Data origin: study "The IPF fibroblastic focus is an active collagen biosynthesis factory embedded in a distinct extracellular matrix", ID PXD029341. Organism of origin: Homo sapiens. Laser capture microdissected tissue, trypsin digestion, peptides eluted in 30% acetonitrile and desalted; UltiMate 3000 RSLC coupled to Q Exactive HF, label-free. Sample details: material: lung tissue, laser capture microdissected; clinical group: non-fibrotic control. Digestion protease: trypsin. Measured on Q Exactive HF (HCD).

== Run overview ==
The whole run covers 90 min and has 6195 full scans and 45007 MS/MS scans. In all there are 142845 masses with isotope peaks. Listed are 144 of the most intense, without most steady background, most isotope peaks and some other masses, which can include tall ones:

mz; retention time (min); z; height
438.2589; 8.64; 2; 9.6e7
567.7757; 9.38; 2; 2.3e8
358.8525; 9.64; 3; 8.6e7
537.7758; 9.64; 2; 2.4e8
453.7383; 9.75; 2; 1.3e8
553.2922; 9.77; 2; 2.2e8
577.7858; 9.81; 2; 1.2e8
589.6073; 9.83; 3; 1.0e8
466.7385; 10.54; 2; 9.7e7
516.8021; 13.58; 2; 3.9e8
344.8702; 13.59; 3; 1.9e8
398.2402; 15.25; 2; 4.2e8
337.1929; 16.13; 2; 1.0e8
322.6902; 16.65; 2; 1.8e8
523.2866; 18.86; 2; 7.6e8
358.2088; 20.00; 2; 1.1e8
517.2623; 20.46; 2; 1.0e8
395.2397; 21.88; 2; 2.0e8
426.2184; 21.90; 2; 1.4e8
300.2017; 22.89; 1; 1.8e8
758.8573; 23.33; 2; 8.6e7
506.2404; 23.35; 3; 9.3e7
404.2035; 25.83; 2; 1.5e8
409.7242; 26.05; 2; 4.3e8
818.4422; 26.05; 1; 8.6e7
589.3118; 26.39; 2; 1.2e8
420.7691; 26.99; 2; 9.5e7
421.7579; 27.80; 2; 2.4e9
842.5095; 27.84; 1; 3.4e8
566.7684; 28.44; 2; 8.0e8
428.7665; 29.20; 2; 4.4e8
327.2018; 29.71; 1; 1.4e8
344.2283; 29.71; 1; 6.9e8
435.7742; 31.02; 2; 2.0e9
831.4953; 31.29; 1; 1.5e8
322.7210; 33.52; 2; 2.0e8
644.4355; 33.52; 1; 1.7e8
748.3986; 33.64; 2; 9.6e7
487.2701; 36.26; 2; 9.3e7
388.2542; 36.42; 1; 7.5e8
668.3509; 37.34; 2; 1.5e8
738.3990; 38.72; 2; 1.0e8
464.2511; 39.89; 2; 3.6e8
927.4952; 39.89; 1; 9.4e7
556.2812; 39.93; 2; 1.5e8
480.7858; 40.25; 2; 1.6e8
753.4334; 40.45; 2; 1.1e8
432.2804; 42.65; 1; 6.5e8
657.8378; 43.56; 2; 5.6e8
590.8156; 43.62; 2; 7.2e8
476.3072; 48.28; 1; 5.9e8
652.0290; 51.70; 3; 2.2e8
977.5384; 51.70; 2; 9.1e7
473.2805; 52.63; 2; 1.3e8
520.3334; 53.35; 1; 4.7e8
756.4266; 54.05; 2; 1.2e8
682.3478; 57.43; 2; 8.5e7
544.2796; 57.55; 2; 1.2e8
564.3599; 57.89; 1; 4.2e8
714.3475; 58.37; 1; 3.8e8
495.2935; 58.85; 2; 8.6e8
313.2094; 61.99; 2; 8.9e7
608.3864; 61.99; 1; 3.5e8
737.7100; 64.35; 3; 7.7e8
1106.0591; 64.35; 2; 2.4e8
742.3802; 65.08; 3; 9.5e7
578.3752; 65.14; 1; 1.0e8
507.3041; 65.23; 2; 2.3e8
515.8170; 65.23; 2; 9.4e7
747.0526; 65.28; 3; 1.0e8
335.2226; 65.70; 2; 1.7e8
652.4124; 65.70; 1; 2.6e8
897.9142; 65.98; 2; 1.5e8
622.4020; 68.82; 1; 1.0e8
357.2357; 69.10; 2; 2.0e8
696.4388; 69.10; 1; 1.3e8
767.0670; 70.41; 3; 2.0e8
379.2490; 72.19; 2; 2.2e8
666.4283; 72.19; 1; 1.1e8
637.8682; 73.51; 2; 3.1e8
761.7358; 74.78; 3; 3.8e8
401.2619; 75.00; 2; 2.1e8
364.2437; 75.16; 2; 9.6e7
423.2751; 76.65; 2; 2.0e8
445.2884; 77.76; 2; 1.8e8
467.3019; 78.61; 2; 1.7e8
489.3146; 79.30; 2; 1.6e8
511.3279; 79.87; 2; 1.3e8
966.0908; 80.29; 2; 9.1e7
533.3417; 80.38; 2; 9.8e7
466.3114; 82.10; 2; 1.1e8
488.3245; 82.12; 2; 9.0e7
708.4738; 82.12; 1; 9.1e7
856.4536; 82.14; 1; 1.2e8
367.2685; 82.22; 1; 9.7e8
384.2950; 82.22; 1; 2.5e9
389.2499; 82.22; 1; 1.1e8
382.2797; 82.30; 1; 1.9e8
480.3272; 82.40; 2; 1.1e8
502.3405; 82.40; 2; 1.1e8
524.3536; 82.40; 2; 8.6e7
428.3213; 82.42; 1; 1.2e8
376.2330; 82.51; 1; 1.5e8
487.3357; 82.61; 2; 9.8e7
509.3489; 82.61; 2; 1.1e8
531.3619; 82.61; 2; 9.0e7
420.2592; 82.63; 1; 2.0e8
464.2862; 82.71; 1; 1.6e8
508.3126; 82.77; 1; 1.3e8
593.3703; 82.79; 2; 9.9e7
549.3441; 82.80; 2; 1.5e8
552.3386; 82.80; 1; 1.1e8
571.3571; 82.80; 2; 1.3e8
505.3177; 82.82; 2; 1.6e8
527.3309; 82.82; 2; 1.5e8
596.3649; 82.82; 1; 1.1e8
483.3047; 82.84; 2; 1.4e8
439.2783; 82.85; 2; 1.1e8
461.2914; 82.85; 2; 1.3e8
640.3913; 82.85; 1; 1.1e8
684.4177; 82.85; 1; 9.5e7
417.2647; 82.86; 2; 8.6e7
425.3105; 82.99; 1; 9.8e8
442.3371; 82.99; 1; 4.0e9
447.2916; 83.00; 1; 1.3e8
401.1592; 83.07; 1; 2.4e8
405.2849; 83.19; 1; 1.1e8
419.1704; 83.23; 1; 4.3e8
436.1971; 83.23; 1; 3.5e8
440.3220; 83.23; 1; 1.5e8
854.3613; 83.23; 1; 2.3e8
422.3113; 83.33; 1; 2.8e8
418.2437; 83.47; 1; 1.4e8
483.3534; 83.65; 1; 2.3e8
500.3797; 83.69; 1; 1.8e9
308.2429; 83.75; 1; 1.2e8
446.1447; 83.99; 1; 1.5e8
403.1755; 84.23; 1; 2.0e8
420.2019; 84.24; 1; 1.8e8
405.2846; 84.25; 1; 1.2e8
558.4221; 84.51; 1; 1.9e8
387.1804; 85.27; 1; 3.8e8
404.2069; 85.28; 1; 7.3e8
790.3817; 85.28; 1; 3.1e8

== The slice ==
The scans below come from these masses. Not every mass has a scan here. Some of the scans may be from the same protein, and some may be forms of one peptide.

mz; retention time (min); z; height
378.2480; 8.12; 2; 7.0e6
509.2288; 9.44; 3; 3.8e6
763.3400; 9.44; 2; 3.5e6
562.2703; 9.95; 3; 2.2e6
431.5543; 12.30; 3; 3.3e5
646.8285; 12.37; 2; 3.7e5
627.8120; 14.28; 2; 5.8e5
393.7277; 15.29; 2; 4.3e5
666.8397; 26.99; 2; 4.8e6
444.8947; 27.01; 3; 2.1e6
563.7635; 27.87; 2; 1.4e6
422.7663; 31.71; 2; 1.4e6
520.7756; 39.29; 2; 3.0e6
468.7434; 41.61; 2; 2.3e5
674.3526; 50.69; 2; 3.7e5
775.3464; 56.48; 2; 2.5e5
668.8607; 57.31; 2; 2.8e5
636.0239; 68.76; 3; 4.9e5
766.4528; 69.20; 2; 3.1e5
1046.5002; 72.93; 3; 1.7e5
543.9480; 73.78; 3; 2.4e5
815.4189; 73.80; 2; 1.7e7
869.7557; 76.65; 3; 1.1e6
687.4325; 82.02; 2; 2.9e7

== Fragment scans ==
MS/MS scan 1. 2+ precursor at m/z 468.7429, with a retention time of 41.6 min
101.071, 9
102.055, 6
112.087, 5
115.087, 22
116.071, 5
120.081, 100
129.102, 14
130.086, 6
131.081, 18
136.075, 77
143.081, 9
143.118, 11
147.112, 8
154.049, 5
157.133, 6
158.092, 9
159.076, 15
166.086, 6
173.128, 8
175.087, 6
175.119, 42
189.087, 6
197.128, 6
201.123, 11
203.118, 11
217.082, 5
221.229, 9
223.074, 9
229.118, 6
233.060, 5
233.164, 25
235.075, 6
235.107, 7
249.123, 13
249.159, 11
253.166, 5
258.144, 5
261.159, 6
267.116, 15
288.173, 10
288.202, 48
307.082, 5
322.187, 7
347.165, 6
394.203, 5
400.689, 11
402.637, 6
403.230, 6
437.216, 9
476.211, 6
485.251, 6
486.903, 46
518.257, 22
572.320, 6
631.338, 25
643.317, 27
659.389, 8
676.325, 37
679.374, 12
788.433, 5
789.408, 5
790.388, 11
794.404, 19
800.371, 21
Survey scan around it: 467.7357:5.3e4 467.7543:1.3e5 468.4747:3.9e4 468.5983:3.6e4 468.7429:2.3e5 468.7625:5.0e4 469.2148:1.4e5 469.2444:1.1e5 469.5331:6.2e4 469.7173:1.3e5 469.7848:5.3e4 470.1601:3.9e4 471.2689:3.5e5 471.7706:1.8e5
Assignments: 120.081: immonium F, 175.119: y1+, 676.325: y6+, 233.164: a2+, 158.092: y1-NH3+, 261.159: b2+, 102.055: immonium E, 476.211: y4+, 347.165: y3+, 789.408: y7+, 112.087: immonium R-NH3
Hits:
  FLSLEGDR (0.75)
  none of these (0.25)

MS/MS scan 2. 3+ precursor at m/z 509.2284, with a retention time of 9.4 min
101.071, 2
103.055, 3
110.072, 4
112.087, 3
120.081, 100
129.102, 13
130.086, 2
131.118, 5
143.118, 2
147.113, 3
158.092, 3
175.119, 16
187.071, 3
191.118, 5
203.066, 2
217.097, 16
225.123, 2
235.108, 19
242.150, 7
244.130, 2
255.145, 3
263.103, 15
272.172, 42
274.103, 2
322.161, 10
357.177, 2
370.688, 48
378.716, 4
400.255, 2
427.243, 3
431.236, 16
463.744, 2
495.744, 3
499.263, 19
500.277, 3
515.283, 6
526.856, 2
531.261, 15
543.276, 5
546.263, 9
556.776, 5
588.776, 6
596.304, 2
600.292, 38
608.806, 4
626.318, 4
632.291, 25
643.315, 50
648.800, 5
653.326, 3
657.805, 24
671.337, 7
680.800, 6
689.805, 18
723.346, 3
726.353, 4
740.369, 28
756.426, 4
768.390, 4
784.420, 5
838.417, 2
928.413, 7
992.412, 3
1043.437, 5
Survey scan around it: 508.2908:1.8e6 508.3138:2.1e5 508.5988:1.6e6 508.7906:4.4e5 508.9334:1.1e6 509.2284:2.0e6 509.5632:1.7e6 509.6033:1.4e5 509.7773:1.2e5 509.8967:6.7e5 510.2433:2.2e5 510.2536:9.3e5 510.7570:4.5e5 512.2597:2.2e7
Assignments: 120.081: immonium F, 272.172: y2+, 600.292: y11-CH4SO++, 632.291: y11++, 657.805: y12-CH4SO++, 499.263: y9-CH4SO++, 235.108: a2+, 689.805: y12++, 175.119: y1+, 531.261: y9++, 263.103: b2+, 588.776: y10++, 680.800: y12-H2O++, 556.776: y10-CH4SO++, 495.744: y8++, 112.087: immonium R-NH3, 158.092: y1-NH3+, 255.145: y2-NH3+, 463.744: y8-CH4SO++, 101.071: immonium Q, 274.103: int. SDA
Hits:
  FDSDAASQRM(ox)EPR (0.99)

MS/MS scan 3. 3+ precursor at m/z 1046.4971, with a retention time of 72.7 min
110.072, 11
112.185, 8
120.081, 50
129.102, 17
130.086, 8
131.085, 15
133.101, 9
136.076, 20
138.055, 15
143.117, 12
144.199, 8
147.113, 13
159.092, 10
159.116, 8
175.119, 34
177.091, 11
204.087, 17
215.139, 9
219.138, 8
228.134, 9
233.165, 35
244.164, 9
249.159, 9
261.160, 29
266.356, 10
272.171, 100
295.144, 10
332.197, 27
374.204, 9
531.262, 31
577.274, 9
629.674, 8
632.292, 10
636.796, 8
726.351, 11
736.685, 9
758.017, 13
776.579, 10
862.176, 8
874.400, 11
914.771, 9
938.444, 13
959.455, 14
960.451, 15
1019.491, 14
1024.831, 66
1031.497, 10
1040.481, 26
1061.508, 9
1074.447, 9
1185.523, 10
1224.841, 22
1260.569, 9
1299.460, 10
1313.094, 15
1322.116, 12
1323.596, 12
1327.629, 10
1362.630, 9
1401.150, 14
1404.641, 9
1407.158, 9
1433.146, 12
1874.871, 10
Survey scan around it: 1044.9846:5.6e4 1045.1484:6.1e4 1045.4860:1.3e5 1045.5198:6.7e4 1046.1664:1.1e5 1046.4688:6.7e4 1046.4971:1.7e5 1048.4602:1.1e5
Assignments: 272.171: y2+, 1024.831: parent-CH4SO+++, 120.081: immonium F, 233.165: a2+, 175.119: y1+, 531.262: y9++, 261.160: b2+, 332.197: b3+, 1040.481: parent-NH3+++, 136.076: immonium Y, 1019.491: y17-H2O++, 1433.146: b25++, 1185.523: y20-NH3++, 632.292: y11++, 228.134: int. AVG, 1061.508: y9+
Hits:
  FIAVGYVDDTQFVRFDSDAASQRM(ox)EPR via the M+1 peak (0.50)
  FIAVGYVDDTQ(deam)FVRFDSDAASQRM(ox)EPR (0.10)
  none of these (0.40)

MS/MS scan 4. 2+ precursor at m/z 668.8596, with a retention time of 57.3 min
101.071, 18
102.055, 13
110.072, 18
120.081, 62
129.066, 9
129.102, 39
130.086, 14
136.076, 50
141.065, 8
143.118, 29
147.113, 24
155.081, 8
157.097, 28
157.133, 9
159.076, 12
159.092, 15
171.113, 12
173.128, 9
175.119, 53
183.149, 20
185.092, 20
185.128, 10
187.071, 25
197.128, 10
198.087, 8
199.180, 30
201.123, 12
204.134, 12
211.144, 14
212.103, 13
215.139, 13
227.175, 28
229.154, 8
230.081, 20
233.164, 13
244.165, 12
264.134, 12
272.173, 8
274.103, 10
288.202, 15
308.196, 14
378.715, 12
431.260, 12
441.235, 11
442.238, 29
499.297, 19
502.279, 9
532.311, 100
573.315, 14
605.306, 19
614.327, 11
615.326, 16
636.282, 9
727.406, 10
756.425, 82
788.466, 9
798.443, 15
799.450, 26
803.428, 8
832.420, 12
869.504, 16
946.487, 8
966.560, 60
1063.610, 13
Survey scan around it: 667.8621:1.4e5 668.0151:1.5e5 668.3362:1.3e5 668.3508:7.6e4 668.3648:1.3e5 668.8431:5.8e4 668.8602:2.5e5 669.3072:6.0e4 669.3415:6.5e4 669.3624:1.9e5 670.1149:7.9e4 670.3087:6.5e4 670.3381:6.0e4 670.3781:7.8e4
Assignments: 532.311: y10++, 756.425: y7+, 966.560: y9+, 129.102: y1-H2O+, 187.071: b2+, 147.113: y1+, 869.504: y8+, 130.086: y1-NH3+, 308.196: int. PPL, 102.055: immonium E, 1063.610: y10+, 431.260: y4+, 378.715: y7++, 159.076: a2+, 204.134: y2+, 274.103: b3+
Hits:
  GESPPLPLDNLGK (0.99)

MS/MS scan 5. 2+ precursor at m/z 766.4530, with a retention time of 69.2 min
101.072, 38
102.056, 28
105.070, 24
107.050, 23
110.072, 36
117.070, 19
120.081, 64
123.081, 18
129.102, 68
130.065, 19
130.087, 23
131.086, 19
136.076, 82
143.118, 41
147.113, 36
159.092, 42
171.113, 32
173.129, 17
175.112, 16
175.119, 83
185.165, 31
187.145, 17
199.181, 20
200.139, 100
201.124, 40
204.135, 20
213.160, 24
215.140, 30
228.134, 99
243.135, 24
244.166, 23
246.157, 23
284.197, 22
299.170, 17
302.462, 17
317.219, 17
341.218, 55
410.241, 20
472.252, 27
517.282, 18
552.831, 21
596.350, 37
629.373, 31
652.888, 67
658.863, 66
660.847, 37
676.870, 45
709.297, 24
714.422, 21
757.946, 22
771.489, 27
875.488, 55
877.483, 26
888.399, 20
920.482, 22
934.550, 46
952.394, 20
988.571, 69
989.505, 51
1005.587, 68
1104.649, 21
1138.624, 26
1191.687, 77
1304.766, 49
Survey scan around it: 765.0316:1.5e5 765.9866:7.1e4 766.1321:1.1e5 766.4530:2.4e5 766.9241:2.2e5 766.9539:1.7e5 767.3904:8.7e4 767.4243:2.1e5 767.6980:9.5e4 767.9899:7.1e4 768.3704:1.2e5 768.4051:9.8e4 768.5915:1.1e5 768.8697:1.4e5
Assignments: 200.139: a2+, 228.134: b2+, 175.119: y1+, 136.076: immonium Y, 1191.687: y11+, 988.571: y9-NH3+, 1005.587: y9+, 652.888: y12++, 341.218: b3+, 1304.766: y12+, 934.550: y8+, 143.118: int. VA-CO, 201.124: int. LS, 596.350: y11++, 171.113: int. VA, 629.373: y6+, 185.165: int. VI-CO, 771.489: y7+, 213.160: int. VI, 246.157: y2+, 757.946: parent-NH3++, 552.831: y10++, 1104.649: y10+, 410.241: b4-H2O+, 173.129: int. LS-CO
Hits:
  NLLSVAYK(me)NVIGAR (0.90)

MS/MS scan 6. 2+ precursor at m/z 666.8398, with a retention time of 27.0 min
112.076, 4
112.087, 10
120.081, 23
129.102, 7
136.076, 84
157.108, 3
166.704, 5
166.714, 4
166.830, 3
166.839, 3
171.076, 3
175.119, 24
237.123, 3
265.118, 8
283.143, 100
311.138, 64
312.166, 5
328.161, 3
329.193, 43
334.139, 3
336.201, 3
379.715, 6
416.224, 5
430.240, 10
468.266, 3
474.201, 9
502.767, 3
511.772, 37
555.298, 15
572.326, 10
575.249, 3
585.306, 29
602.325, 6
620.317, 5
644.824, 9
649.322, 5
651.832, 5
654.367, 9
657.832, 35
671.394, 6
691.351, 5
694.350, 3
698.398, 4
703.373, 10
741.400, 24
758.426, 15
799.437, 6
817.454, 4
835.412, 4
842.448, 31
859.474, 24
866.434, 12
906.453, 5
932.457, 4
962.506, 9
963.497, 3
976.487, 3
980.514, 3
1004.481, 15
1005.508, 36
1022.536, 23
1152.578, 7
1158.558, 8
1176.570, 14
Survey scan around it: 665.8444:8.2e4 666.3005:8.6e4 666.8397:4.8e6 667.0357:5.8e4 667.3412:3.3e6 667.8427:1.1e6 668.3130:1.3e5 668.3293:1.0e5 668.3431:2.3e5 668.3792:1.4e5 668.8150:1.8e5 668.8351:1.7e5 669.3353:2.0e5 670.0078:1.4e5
Assignments: 283.143: a2+, 136.076: immonium Y, 311.138: b2+, 329.193: y3+, 511.772: y9++, 1005.508: y9-NH3+, 657.832: parent-H2O++, 842.448: y8-NH3+, 585.306: y10++, 175.119: y1+, 741.400: y7-NH3+, 859.474: y8+, 1022.536: y9+, 120.081: immonium F, 758.426: y7+, 555.298: y5-NH3+, 1004.481: b8+, 572.326: y5+, 430.240: y8++, 112.087: immonium R-NH3, 474.201: b3+, 654.367: y6-NH3+, 1158.558: b10+, 265.118: int. YT, 1152.578: y10-NH3+, 671.394: y6+, 379.715: y7++, 312.166: y3-NH3+, 157.108: y1-H2O+, 237.123: int. YT-CO, 336.201: y6++, 976.487: a8+, 468.266: y4-NH3+, 575.249: b4+, 502.767: y9-H2O++
Hits:
  YFYTSVSRPGR (0.99)

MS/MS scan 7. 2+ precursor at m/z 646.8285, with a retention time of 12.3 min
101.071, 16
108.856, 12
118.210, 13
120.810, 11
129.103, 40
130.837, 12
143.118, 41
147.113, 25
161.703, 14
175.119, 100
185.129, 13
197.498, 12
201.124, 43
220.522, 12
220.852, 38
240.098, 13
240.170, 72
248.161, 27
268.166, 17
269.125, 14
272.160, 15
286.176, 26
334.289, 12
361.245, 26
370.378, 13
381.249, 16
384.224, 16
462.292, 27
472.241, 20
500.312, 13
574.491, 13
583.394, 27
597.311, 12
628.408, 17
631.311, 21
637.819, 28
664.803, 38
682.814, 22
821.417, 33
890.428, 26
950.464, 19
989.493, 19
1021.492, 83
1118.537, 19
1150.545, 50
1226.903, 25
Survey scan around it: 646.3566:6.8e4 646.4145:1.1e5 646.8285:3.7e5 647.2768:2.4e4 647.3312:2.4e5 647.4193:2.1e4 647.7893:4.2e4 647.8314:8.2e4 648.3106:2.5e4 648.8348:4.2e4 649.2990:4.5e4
Assignments: 175.119: y1+, 1021.492: y9+, 1150.545: y10+, 821.417: y7+, 637.819: parent-H2O++, 890.428: b8+, 472.241: b4+, 1118.537: b10+, 989.493: b9+, 950.464: y8+, 272.160: b2+
Hits:
  K(me)EAESSPFVER (0.90)

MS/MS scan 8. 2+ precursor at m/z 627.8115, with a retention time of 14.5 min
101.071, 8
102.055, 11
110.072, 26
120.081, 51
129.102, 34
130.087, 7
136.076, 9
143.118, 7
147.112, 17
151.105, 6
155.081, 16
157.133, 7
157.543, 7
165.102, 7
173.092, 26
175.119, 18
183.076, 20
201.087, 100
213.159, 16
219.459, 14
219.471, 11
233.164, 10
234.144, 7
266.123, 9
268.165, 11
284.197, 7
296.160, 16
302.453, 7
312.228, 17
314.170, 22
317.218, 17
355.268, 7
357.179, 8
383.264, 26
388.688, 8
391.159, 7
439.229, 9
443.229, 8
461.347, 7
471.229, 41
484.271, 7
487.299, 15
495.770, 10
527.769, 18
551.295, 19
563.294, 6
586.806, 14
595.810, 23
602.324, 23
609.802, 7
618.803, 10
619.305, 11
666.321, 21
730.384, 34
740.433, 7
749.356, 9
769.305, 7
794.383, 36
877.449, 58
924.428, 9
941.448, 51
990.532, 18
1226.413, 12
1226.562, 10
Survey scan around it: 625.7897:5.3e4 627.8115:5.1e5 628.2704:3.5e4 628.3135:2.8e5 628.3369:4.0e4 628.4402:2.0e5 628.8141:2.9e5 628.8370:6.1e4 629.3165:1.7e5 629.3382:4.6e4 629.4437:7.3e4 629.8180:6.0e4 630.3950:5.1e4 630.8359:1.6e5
Assignments: 201.087: b2+, 877.449: y7-CH4SO+, 120.081: immonium F, 941.448: y7+, 471.229: y7++, 794.383: y6+, 730.384: y6-CH4SO+, 129.102: y1-H2O+, 173.092: a2+, 602.324: y5-CH4SO+, 595.810: parent-CH4SO++, 314.170: b3+, 666.321: y5+, 183.076: b2-H2O+, 551.295: y4+, 527.769: y8++, 990.532: y8-CH4SO+, 147.112: y1+, 296.160: b3-H2O+, 487.299: y4-CH4SO+, 619.305: parent-H2O++ 13C, 102.055: a1+, 618.803: parent-H2O++, 495.770: y8-CH4SO++, 439.229: y7-CH4SO++, 924.428: y7-NH3+, 388.688: y6-H2O++, 101.071: immonium Q, 443.229: b4-H2O+, 130.087: y1-NH3+, 391.159: int. FQD, 563.294: y9++
Hits:
  EAIFQDTM(ox)RK (0.99)

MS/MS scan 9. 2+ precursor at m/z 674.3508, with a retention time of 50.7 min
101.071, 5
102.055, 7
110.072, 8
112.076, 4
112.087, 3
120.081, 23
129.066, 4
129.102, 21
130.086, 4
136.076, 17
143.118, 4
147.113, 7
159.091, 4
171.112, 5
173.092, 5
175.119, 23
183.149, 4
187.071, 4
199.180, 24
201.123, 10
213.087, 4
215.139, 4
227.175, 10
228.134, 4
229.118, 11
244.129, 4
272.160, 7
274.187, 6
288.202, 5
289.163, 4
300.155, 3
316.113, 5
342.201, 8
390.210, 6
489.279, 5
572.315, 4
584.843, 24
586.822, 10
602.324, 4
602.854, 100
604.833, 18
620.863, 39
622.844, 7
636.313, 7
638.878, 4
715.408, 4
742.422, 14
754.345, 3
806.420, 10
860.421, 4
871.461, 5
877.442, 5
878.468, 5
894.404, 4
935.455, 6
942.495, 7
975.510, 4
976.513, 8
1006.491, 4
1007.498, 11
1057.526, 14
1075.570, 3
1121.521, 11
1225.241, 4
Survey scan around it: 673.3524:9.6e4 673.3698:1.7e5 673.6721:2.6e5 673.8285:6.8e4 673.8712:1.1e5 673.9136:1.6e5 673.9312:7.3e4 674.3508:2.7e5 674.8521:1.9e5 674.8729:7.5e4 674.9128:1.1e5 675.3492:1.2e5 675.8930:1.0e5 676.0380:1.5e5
Assignments: 199.180: a2+, 175.119: y1+, 1057.526: y11-CH4SO+, 742.422: y8-CH4SO+, 1121.521: y11+, 806.420: y8+, 227.175: b2+, 342.201: b3+, 636.313: y6+, 102.055: immonium E, 942.495: y10-CH4SO+, 935.455: y9+, 390.210: y4+, 871.461: y9-CH4SO+, 489.279: y5+, 1006.491: y10+, 289.163: y3+, 572.315: y6-CH4SO+, 112.087: immonium R-NH3
Hits:
  LLDAEGLM(ox)VTGGR (0.99)

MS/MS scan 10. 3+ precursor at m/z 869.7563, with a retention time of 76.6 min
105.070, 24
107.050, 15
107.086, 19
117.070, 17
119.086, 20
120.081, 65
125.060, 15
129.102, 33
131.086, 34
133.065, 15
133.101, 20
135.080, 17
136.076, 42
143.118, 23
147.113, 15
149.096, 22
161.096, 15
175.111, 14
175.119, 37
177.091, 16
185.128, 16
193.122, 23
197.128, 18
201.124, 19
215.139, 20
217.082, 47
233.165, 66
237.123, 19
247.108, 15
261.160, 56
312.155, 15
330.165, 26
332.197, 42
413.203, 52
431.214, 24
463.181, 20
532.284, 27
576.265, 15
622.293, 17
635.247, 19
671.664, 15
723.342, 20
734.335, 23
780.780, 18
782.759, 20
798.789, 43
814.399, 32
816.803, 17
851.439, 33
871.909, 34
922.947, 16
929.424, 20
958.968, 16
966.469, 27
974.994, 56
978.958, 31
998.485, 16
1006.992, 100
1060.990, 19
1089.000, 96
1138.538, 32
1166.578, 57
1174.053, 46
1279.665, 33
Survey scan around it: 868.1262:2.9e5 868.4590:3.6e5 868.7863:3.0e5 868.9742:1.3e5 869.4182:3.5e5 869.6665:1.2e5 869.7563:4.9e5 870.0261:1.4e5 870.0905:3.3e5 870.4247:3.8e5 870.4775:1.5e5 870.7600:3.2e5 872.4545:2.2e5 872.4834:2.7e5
Assignments: 1089.000: y19++, 233.165: a2+, 120.081: immonium F, 261.160: b2+, 1174.053: y21++, 332.197: b3+, 136.076: immonium Y, 175.119: y1+, 871.909: y15++, 814.399: y14++, 1138.538: y20++, 978.958: y17++, 532.284: y5+, 929.424: y16++
Hits:
  FIAVGYVDDTQFVRFDSDAASQR (0.90)
Another precursor seems to contribute: TDITYPAGFM(ox)DVISIDKTGENFR, charge 3, m/z 869.42; its peaks: 217.082: b2+, 330.165: b3+, 431.214: b4+, 622.293: y5+, 723.342: y6+, 851.439: y7+, 966.469: y8+, 1166.578: y10+, 1279.665: y11+

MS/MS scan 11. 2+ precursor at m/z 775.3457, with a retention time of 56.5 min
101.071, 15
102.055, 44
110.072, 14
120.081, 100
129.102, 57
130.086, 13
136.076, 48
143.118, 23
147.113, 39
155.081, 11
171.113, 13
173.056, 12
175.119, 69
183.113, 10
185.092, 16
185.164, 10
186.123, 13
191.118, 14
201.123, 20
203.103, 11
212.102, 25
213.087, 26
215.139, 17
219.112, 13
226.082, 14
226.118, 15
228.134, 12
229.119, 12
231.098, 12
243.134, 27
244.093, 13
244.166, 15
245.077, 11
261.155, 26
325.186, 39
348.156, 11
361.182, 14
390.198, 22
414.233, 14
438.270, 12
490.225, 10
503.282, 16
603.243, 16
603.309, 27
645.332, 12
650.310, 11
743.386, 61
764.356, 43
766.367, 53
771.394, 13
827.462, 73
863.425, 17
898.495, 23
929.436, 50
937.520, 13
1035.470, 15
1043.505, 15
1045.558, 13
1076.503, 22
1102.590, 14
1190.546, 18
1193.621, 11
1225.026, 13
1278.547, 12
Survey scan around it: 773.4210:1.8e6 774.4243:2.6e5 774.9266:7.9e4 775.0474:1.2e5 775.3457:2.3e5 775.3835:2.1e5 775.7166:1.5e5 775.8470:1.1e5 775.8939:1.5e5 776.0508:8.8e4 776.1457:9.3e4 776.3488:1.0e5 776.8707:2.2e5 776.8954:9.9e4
Assignments: 120.081: immonium F, 175.119: y1+, 766.367: y6+, 929.436: y7+, 136.076: immonium Y, 102.055: a1+, 603.309: y5+, 213.087: b2-H2O+, 1076.503: y8+, 1190.546: y9+, 603.243: b5-H2O+, 361.182: y3+, 231.098: b2+, 203.103: a2+, 490.225: y4+
Hits:
  ETENFYYLEGER (0.99)

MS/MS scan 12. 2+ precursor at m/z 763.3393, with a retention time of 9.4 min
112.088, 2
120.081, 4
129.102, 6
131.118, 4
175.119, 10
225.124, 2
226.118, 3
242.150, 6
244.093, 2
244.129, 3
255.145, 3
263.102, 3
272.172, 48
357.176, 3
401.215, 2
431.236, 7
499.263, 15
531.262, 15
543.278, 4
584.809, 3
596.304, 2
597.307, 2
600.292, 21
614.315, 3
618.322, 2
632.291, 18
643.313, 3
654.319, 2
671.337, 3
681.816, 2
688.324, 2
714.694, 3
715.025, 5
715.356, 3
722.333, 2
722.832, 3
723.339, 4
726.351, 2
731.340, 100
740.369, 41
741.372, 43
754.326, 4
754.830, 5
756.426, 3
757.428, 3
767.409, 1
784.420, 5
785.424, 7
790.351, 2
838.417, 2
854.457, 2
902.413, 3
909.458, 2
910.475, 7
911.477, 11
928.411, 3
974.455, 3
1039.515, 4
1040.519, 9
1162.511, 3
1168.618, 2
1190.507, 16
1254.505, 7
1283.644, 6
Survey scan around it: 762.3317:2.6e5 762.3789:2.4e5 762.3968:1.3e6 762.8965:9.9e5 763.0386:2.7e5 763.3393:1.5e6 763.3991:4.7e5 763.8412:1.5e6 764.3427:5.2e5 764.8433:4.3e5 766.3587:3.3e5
The same neutral mass as scan 2, in a different charge state and at about the same time. The peaks in common include scan 2's b2+, y1+, y2+, y9++ and y11++.
Assignments: 731.340: parent-CH4SO++, 272.172: y2+, 600.292: y11-CH4SO++, 632.291: y11++, 1190.507: b11-CH4SO+, 531.262: y9++, 499.263: y9-CH4SO++, 175.119: y1+, 1254.505: b11+, 754.830: parent-NH3++, 120.081: immonium F, 255.145: y2-NH3+, 263.102: b2+, 902.413: y7-NH3+, 112.088: immonium R-NH3, 401.215: y3+
Hits:
  FDSDAASQRM(ox)EPR (0.90)

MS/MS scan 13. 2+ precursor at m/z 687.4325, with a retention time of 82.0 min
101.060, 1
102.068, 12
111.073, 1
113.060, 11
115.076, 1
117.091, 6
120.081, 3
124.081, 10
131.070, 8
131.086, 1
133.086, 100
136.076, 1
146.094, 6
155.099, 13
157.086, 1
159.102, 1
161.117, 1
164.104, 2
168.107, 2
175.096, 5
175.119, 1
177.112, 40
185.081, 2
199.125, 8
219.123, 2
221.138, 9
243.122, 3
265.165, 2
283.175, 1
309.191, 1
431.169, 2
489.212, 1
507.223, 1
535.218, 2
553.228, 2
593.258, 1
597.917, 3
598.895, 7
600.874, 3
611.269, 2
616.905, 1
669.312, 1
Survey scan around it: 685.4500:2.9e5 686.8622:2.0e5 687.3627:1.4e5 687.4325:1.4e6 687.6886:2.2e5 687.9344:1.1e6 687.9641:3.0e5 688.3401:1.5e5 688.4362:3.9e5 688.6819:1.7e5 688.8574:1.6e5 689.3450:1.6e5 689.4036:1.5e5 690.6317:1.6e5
Assignments: nothing assigned
Hits: no reliable match

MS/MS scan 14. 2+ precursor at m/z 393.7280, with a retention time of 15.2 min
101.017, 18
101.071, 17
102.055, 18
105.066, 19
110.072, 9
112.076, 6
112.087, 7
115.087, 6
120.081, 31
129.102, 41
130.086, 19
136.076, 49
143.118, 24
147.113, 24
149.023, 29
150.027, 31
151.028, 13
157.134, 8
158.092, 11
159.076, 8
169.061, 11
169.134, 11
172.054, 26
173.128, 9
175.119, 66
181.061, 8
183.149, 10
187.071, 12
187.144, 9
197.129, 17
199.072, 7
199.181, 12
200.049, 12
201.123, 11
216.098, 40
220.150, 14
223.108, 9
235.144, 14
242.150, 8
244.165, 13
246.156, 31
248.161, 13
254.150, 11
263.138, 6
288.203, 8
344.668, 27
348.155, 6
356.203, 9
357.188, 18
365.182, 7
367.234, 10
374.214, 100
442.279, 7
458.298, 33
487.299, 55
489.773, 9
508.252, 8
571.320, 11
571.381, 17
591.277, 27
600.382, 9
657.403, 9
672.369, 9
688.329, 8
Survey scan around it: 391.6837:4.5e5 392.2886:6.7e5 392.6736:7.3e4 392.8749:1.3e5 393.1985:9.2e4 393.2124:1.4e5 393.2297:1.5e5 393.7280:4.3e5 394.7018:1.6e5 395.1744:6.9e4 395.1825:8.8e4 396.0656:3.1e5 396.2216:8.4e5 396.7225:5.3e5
Assignments: 374.214: y3+, 175.119: y1+, 487.299: y4+, 246.156: y2+, 102.055: a1+, 357.188: y3-NH3+, 101.071: immonium Q, 187.071: b2+, 169.061: b2-H2O+, 158.092: y1-NH3+, 356.203: y3-H2O+, 657.403: y6+, 600.382: y5+, 159.076: a2+, 112.087: immonium R-NH3
Hits:
  EGLIQAR (0.99)

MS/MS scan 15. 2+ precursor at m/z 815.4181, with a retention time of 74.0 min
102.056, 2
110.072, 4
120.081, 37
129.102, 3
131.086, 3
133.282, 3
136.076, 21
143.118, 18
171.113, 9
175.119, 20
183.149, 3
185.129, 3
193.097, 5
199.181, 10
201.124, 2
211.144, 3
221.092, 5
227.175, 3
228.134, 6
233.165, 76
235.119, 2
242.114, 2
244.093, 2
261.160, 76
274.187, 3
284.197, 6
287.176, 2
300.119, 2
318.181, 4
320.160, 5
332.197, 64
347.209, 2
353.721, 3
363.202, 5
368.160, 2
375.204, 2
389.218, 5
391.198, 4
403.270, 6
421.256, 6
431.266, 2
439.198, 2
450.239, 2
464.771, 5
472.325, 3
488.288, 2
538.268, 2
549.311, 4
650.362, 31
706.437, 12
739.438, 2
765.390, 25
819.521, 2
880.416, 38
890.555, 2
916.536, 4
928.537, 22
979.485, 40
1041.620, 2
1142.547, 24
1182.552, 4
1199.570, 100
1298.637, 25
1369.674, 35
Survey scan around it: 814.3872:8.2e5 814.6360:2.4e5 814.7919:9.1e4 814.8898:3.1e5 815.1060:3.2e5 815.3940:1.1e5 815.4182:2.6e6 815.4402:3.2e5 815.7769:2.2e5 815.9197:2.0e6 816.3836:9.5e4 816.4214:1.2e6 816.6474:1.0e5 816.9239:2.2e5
Relative to scan 10, the neutral mass is about 977.43 Da lighter. Shared peaks include that scan's b2+, b3+ and y1+.
Assignments: 1199.570: y10+, 261.160: b2+, 233.165: a2+, 332.197: b3+, 979.485: y8+, 880.416: y7+, 120.081: immonium F, 1369.674: y12+, 650.362: y5+, 1298.637: y11+, 765.390: y6+, 1142.547: y9+, 136.076: immonium Y, 175.119: y1+, 143.118: int. AV-CO, 171.113: int. AV, 228.134: int. AVG, 403.270: a4+, 284.197: int. IAV, 421.256: y3+, 221.092: int. GY, 193.097: int. GY-CO, 320.160: int. VGY, 391.198: int. AVGY, 549.311: y4+, 1182.552: y10-NH3+, 274.187: y2+, 185.129: int. IA, 375.204: int. QFV, 431.266: b4+, 488.288: b5+
Hits:
  FIAVGYVDDTQFVR (0.99)

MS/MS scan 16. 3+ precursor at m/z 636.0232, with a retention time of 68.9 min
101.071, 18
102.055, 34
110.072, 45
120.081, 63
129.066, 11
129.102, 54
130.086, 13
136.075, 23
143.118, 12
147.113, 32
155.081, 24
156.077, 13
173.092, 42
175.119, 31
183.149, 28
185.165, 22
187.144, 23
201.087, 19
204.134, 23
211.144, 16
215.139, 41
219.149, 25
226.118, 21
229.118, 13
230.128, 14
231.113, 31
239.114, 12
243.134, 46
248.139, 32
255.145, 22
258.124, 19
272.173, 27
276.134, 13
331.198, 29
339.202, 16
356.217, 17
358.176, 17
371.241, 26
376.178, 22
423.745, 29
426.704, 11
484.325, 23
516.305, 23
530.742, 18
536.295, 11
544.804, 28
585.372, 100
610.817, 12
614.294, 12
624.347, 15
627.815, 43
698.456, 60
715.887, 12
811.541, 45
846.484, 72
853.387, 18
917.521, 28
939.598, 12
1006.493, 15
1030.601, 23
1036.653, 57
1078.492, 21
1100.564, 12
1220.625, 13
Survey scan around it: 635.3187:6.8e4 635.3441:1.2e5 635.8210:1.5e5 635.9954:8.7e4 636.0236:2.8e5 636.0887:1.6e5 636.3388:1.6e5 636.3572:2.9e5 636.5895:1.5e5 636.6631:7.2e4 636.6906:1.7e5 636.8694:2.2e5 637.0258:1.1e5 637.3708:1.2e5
Assignments: 585.372: y5+, 120.081: immonium F, 698.456: y6+, 1036.653: y9+, 110.072: immonium H, 811.541: y7+, 215.139: int. LT, 102.055: immonium E, 248.139: a2+, 175.119: y1+, 272.173: y2+, 371.241: y3+, 187.144: int. LT-CO, 484.325: y4+, 255.145: y2-NH3+, 376.178: b6-H2O++, 226.118: int. PQ, 1078.492: b9-NH3+, 258.124: b2-H2O+, 101.071: a1+, 853.387: b7-NH3+, 358.176: b3-NH3+, 339.202: int. PQL, 276.134: b2+, 229.118: int. VE, 939.598: y8+, 239.114: int. HT, 614.294: b5-H2O+, 426.704: b7-H2O++
Hits:
  QFVEQHTPQLLTLVPR (0.99)

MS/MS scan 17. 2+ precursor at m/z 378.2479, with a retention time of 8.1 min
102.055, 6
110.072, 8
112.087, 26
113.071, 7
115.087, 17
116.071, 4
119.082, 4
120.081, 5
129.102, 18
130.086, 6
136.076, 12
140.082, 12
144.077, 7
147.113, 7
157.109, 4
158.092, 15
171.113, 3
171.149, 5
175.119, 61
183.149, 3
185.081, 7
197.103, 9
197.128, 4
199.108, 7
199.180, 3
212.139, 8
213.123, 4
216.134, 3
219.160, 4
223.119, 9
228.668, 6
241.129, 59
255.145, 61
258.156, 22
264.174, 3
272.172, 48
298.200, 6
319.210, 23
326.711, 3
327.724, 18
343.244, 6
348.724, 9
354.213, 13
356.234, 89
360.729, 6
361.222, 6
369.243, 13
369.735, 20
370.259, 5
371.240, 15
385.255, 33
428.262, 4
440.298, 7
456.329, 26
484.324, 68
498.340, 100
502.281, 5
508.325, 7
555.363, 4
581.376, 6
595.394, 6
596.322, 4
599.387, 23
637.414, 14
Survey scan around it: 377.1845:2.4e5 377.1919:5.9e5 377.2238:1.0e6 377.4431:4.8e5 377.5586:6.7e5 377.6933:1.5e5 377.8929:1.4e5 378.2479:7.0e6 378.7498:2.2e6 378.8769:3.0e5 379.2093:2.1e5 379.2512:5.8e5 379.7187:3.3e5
Assignments: 175.119: y1+, 385.255: y3+, 112.087: immonium R-NH3, 369.735: parent-NH3++, 371.240: b4+, 158.092: y1-NH3+, 369.243: parent-H2O++, 354.213: b4-NH3+, 581.376: b6+, 343.244: a4+, 157.109: y1-H2O+
Hits:
  KKGGPLR (0.55)
  none of these (0.45)

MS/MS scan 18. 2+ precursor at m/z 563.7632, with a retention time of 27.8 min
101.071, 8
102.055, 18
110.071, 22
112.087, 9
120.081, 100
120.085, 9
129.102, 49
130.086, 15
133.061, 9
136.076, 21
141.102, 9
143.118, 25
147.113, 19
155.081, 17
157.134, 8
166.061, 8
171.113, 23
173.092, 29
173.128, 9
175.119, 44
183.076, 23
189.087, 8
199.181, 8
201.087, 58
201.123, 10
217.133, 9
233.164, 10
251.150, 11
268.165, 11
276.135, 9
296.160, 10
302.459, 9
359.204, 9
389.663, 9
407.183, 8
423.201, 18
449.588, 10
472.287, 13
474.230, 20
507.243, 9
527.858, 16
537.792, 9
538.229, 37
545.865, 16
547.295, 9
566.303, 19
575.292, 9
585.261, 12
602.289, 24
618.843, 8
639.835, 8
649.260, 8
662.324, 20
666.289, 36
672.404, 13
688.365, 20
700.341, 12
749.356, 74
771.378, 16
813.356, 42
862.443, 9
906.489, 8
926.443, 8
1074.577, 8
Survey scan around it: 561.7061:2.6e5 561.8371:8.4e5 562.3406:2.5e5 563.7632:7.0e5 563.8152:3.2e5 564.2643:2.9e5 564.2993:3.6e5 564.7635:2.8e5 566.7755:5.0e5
Compared with scan 8, the neutral mass is about 128.10 Da lighter. Recurring here: scan 8's b2+. Shifted by that mass, divided by the ion's charge: scan 8's y4+ to 423.201 (y3+ here), y5+ to 538.229 (y4+ here), y6+ to 666.289 (y5+ here), y7+ to 813.356 (y6+ here), y7++ to 407.183 (y6++ here).
Assignments: 120.081: immonium F, 749.356: y6-CH4SO+, 201.087: b2+, 175.119: y1+, 813.356: y6+, 538.229: y4+, 666.289: y5+, 173.092: a2+, 602.289: y5-CH4SO+, 183.076: b2-H2O+, 474.230: y4-CH4SO+, 423.201: y3+, 102.055: a1+, 296.160: b3-H2O+, 112.087: immonium R-NH3, 359.204: y3-CH4SO+, 862.443: y7-CH4SO+, 926.443: y7+, 407.183: y6++, 649.260: y5-NH3+, 101.071: immonium Q
Hits:
  EAIFQDTM(ox)R (0.99)

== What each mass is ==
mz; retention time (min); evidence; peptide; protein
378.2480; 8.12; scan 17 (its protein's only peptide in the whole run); KKGGPLR (uncertain); WDR55, if the peptide is right (rests on one peptide)
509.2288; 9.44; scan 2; FDSDAASQRM(ox)EPR; HLA-A
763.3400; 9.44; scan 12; FDSDAASQRM(ox)EPR; HLA-A
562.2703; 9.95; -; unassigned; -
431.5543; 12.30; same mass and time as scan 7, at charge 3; K(me)EAESSPFVER; HSP90B1
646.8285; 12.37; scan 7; K(me)EAESSPFVER; HSP90B1
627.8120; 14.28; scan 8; EAIFQDTM(ox)RK; SFTPB
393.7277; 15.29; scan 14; EGLIQAR; GALNT7
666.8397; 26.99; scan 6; YFYTSVSRPGR; HLA-B
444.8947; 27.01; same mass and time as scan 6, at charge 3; YFYTSVSRPGR; HLA-B
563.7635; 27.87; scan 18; EAIFQDTM(ox)R; SFTPB
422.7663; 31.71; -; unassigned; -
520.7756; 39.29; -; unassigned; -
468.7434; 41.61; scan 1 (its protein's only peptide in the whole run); FLSLEGDR (uncertain); IKBIP, if the peptide is right (rests on one peptide)
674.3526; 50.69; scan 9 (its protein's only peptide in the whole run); LLDAEGLM(ox)VTGGR; APOBR (rests on one peptide)
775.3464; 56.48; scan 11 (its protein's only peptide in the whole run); ETENFYYLEGER; SCN7A (rests on one peptide)
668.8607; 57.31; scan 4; GESPPLPLDNLGK; ALOX15B
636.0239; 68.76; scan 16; QFVEQHTPQLLTLVPR; SFTPB
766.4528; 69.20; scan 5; NLLSVAYK(me)NVIGAR; YWHAE
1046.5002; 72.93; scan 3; FIAVGYVDDTQFVRFDSDAASQRM(ox)EPR via the M+1 peak (only a guess); HLA-A, if the peptide is right
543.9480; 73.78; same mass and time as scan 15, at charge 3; FIAVGYVDDTQFVR; HLA-A
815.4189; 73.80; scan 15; FIAVGYVDDTQFVR; HLA-A
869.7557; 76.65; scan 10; FIAVGYVDDTQFVRFDSDAASQR; HLA-A
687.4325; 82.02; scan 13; probably a PEG-type polymer or detergent, in a series 44.026 Da apart in neutral mass; -

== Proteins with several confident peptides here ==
- Scans 2, 10, 12 and 15: 3 peptides of HLA class I histocompatibility antigen, A alpha chain (HLA-A, P04439). These scans cover residues 46-72 of its 365 residues. Scan 3 may belong here too.
- Scans 8, 16 and 18: 3 peptides of Pulmonary surfactant-associated protein B (SFTPB, P07988). These scans cover residues 85-94 and 337-352 of its 381 residues.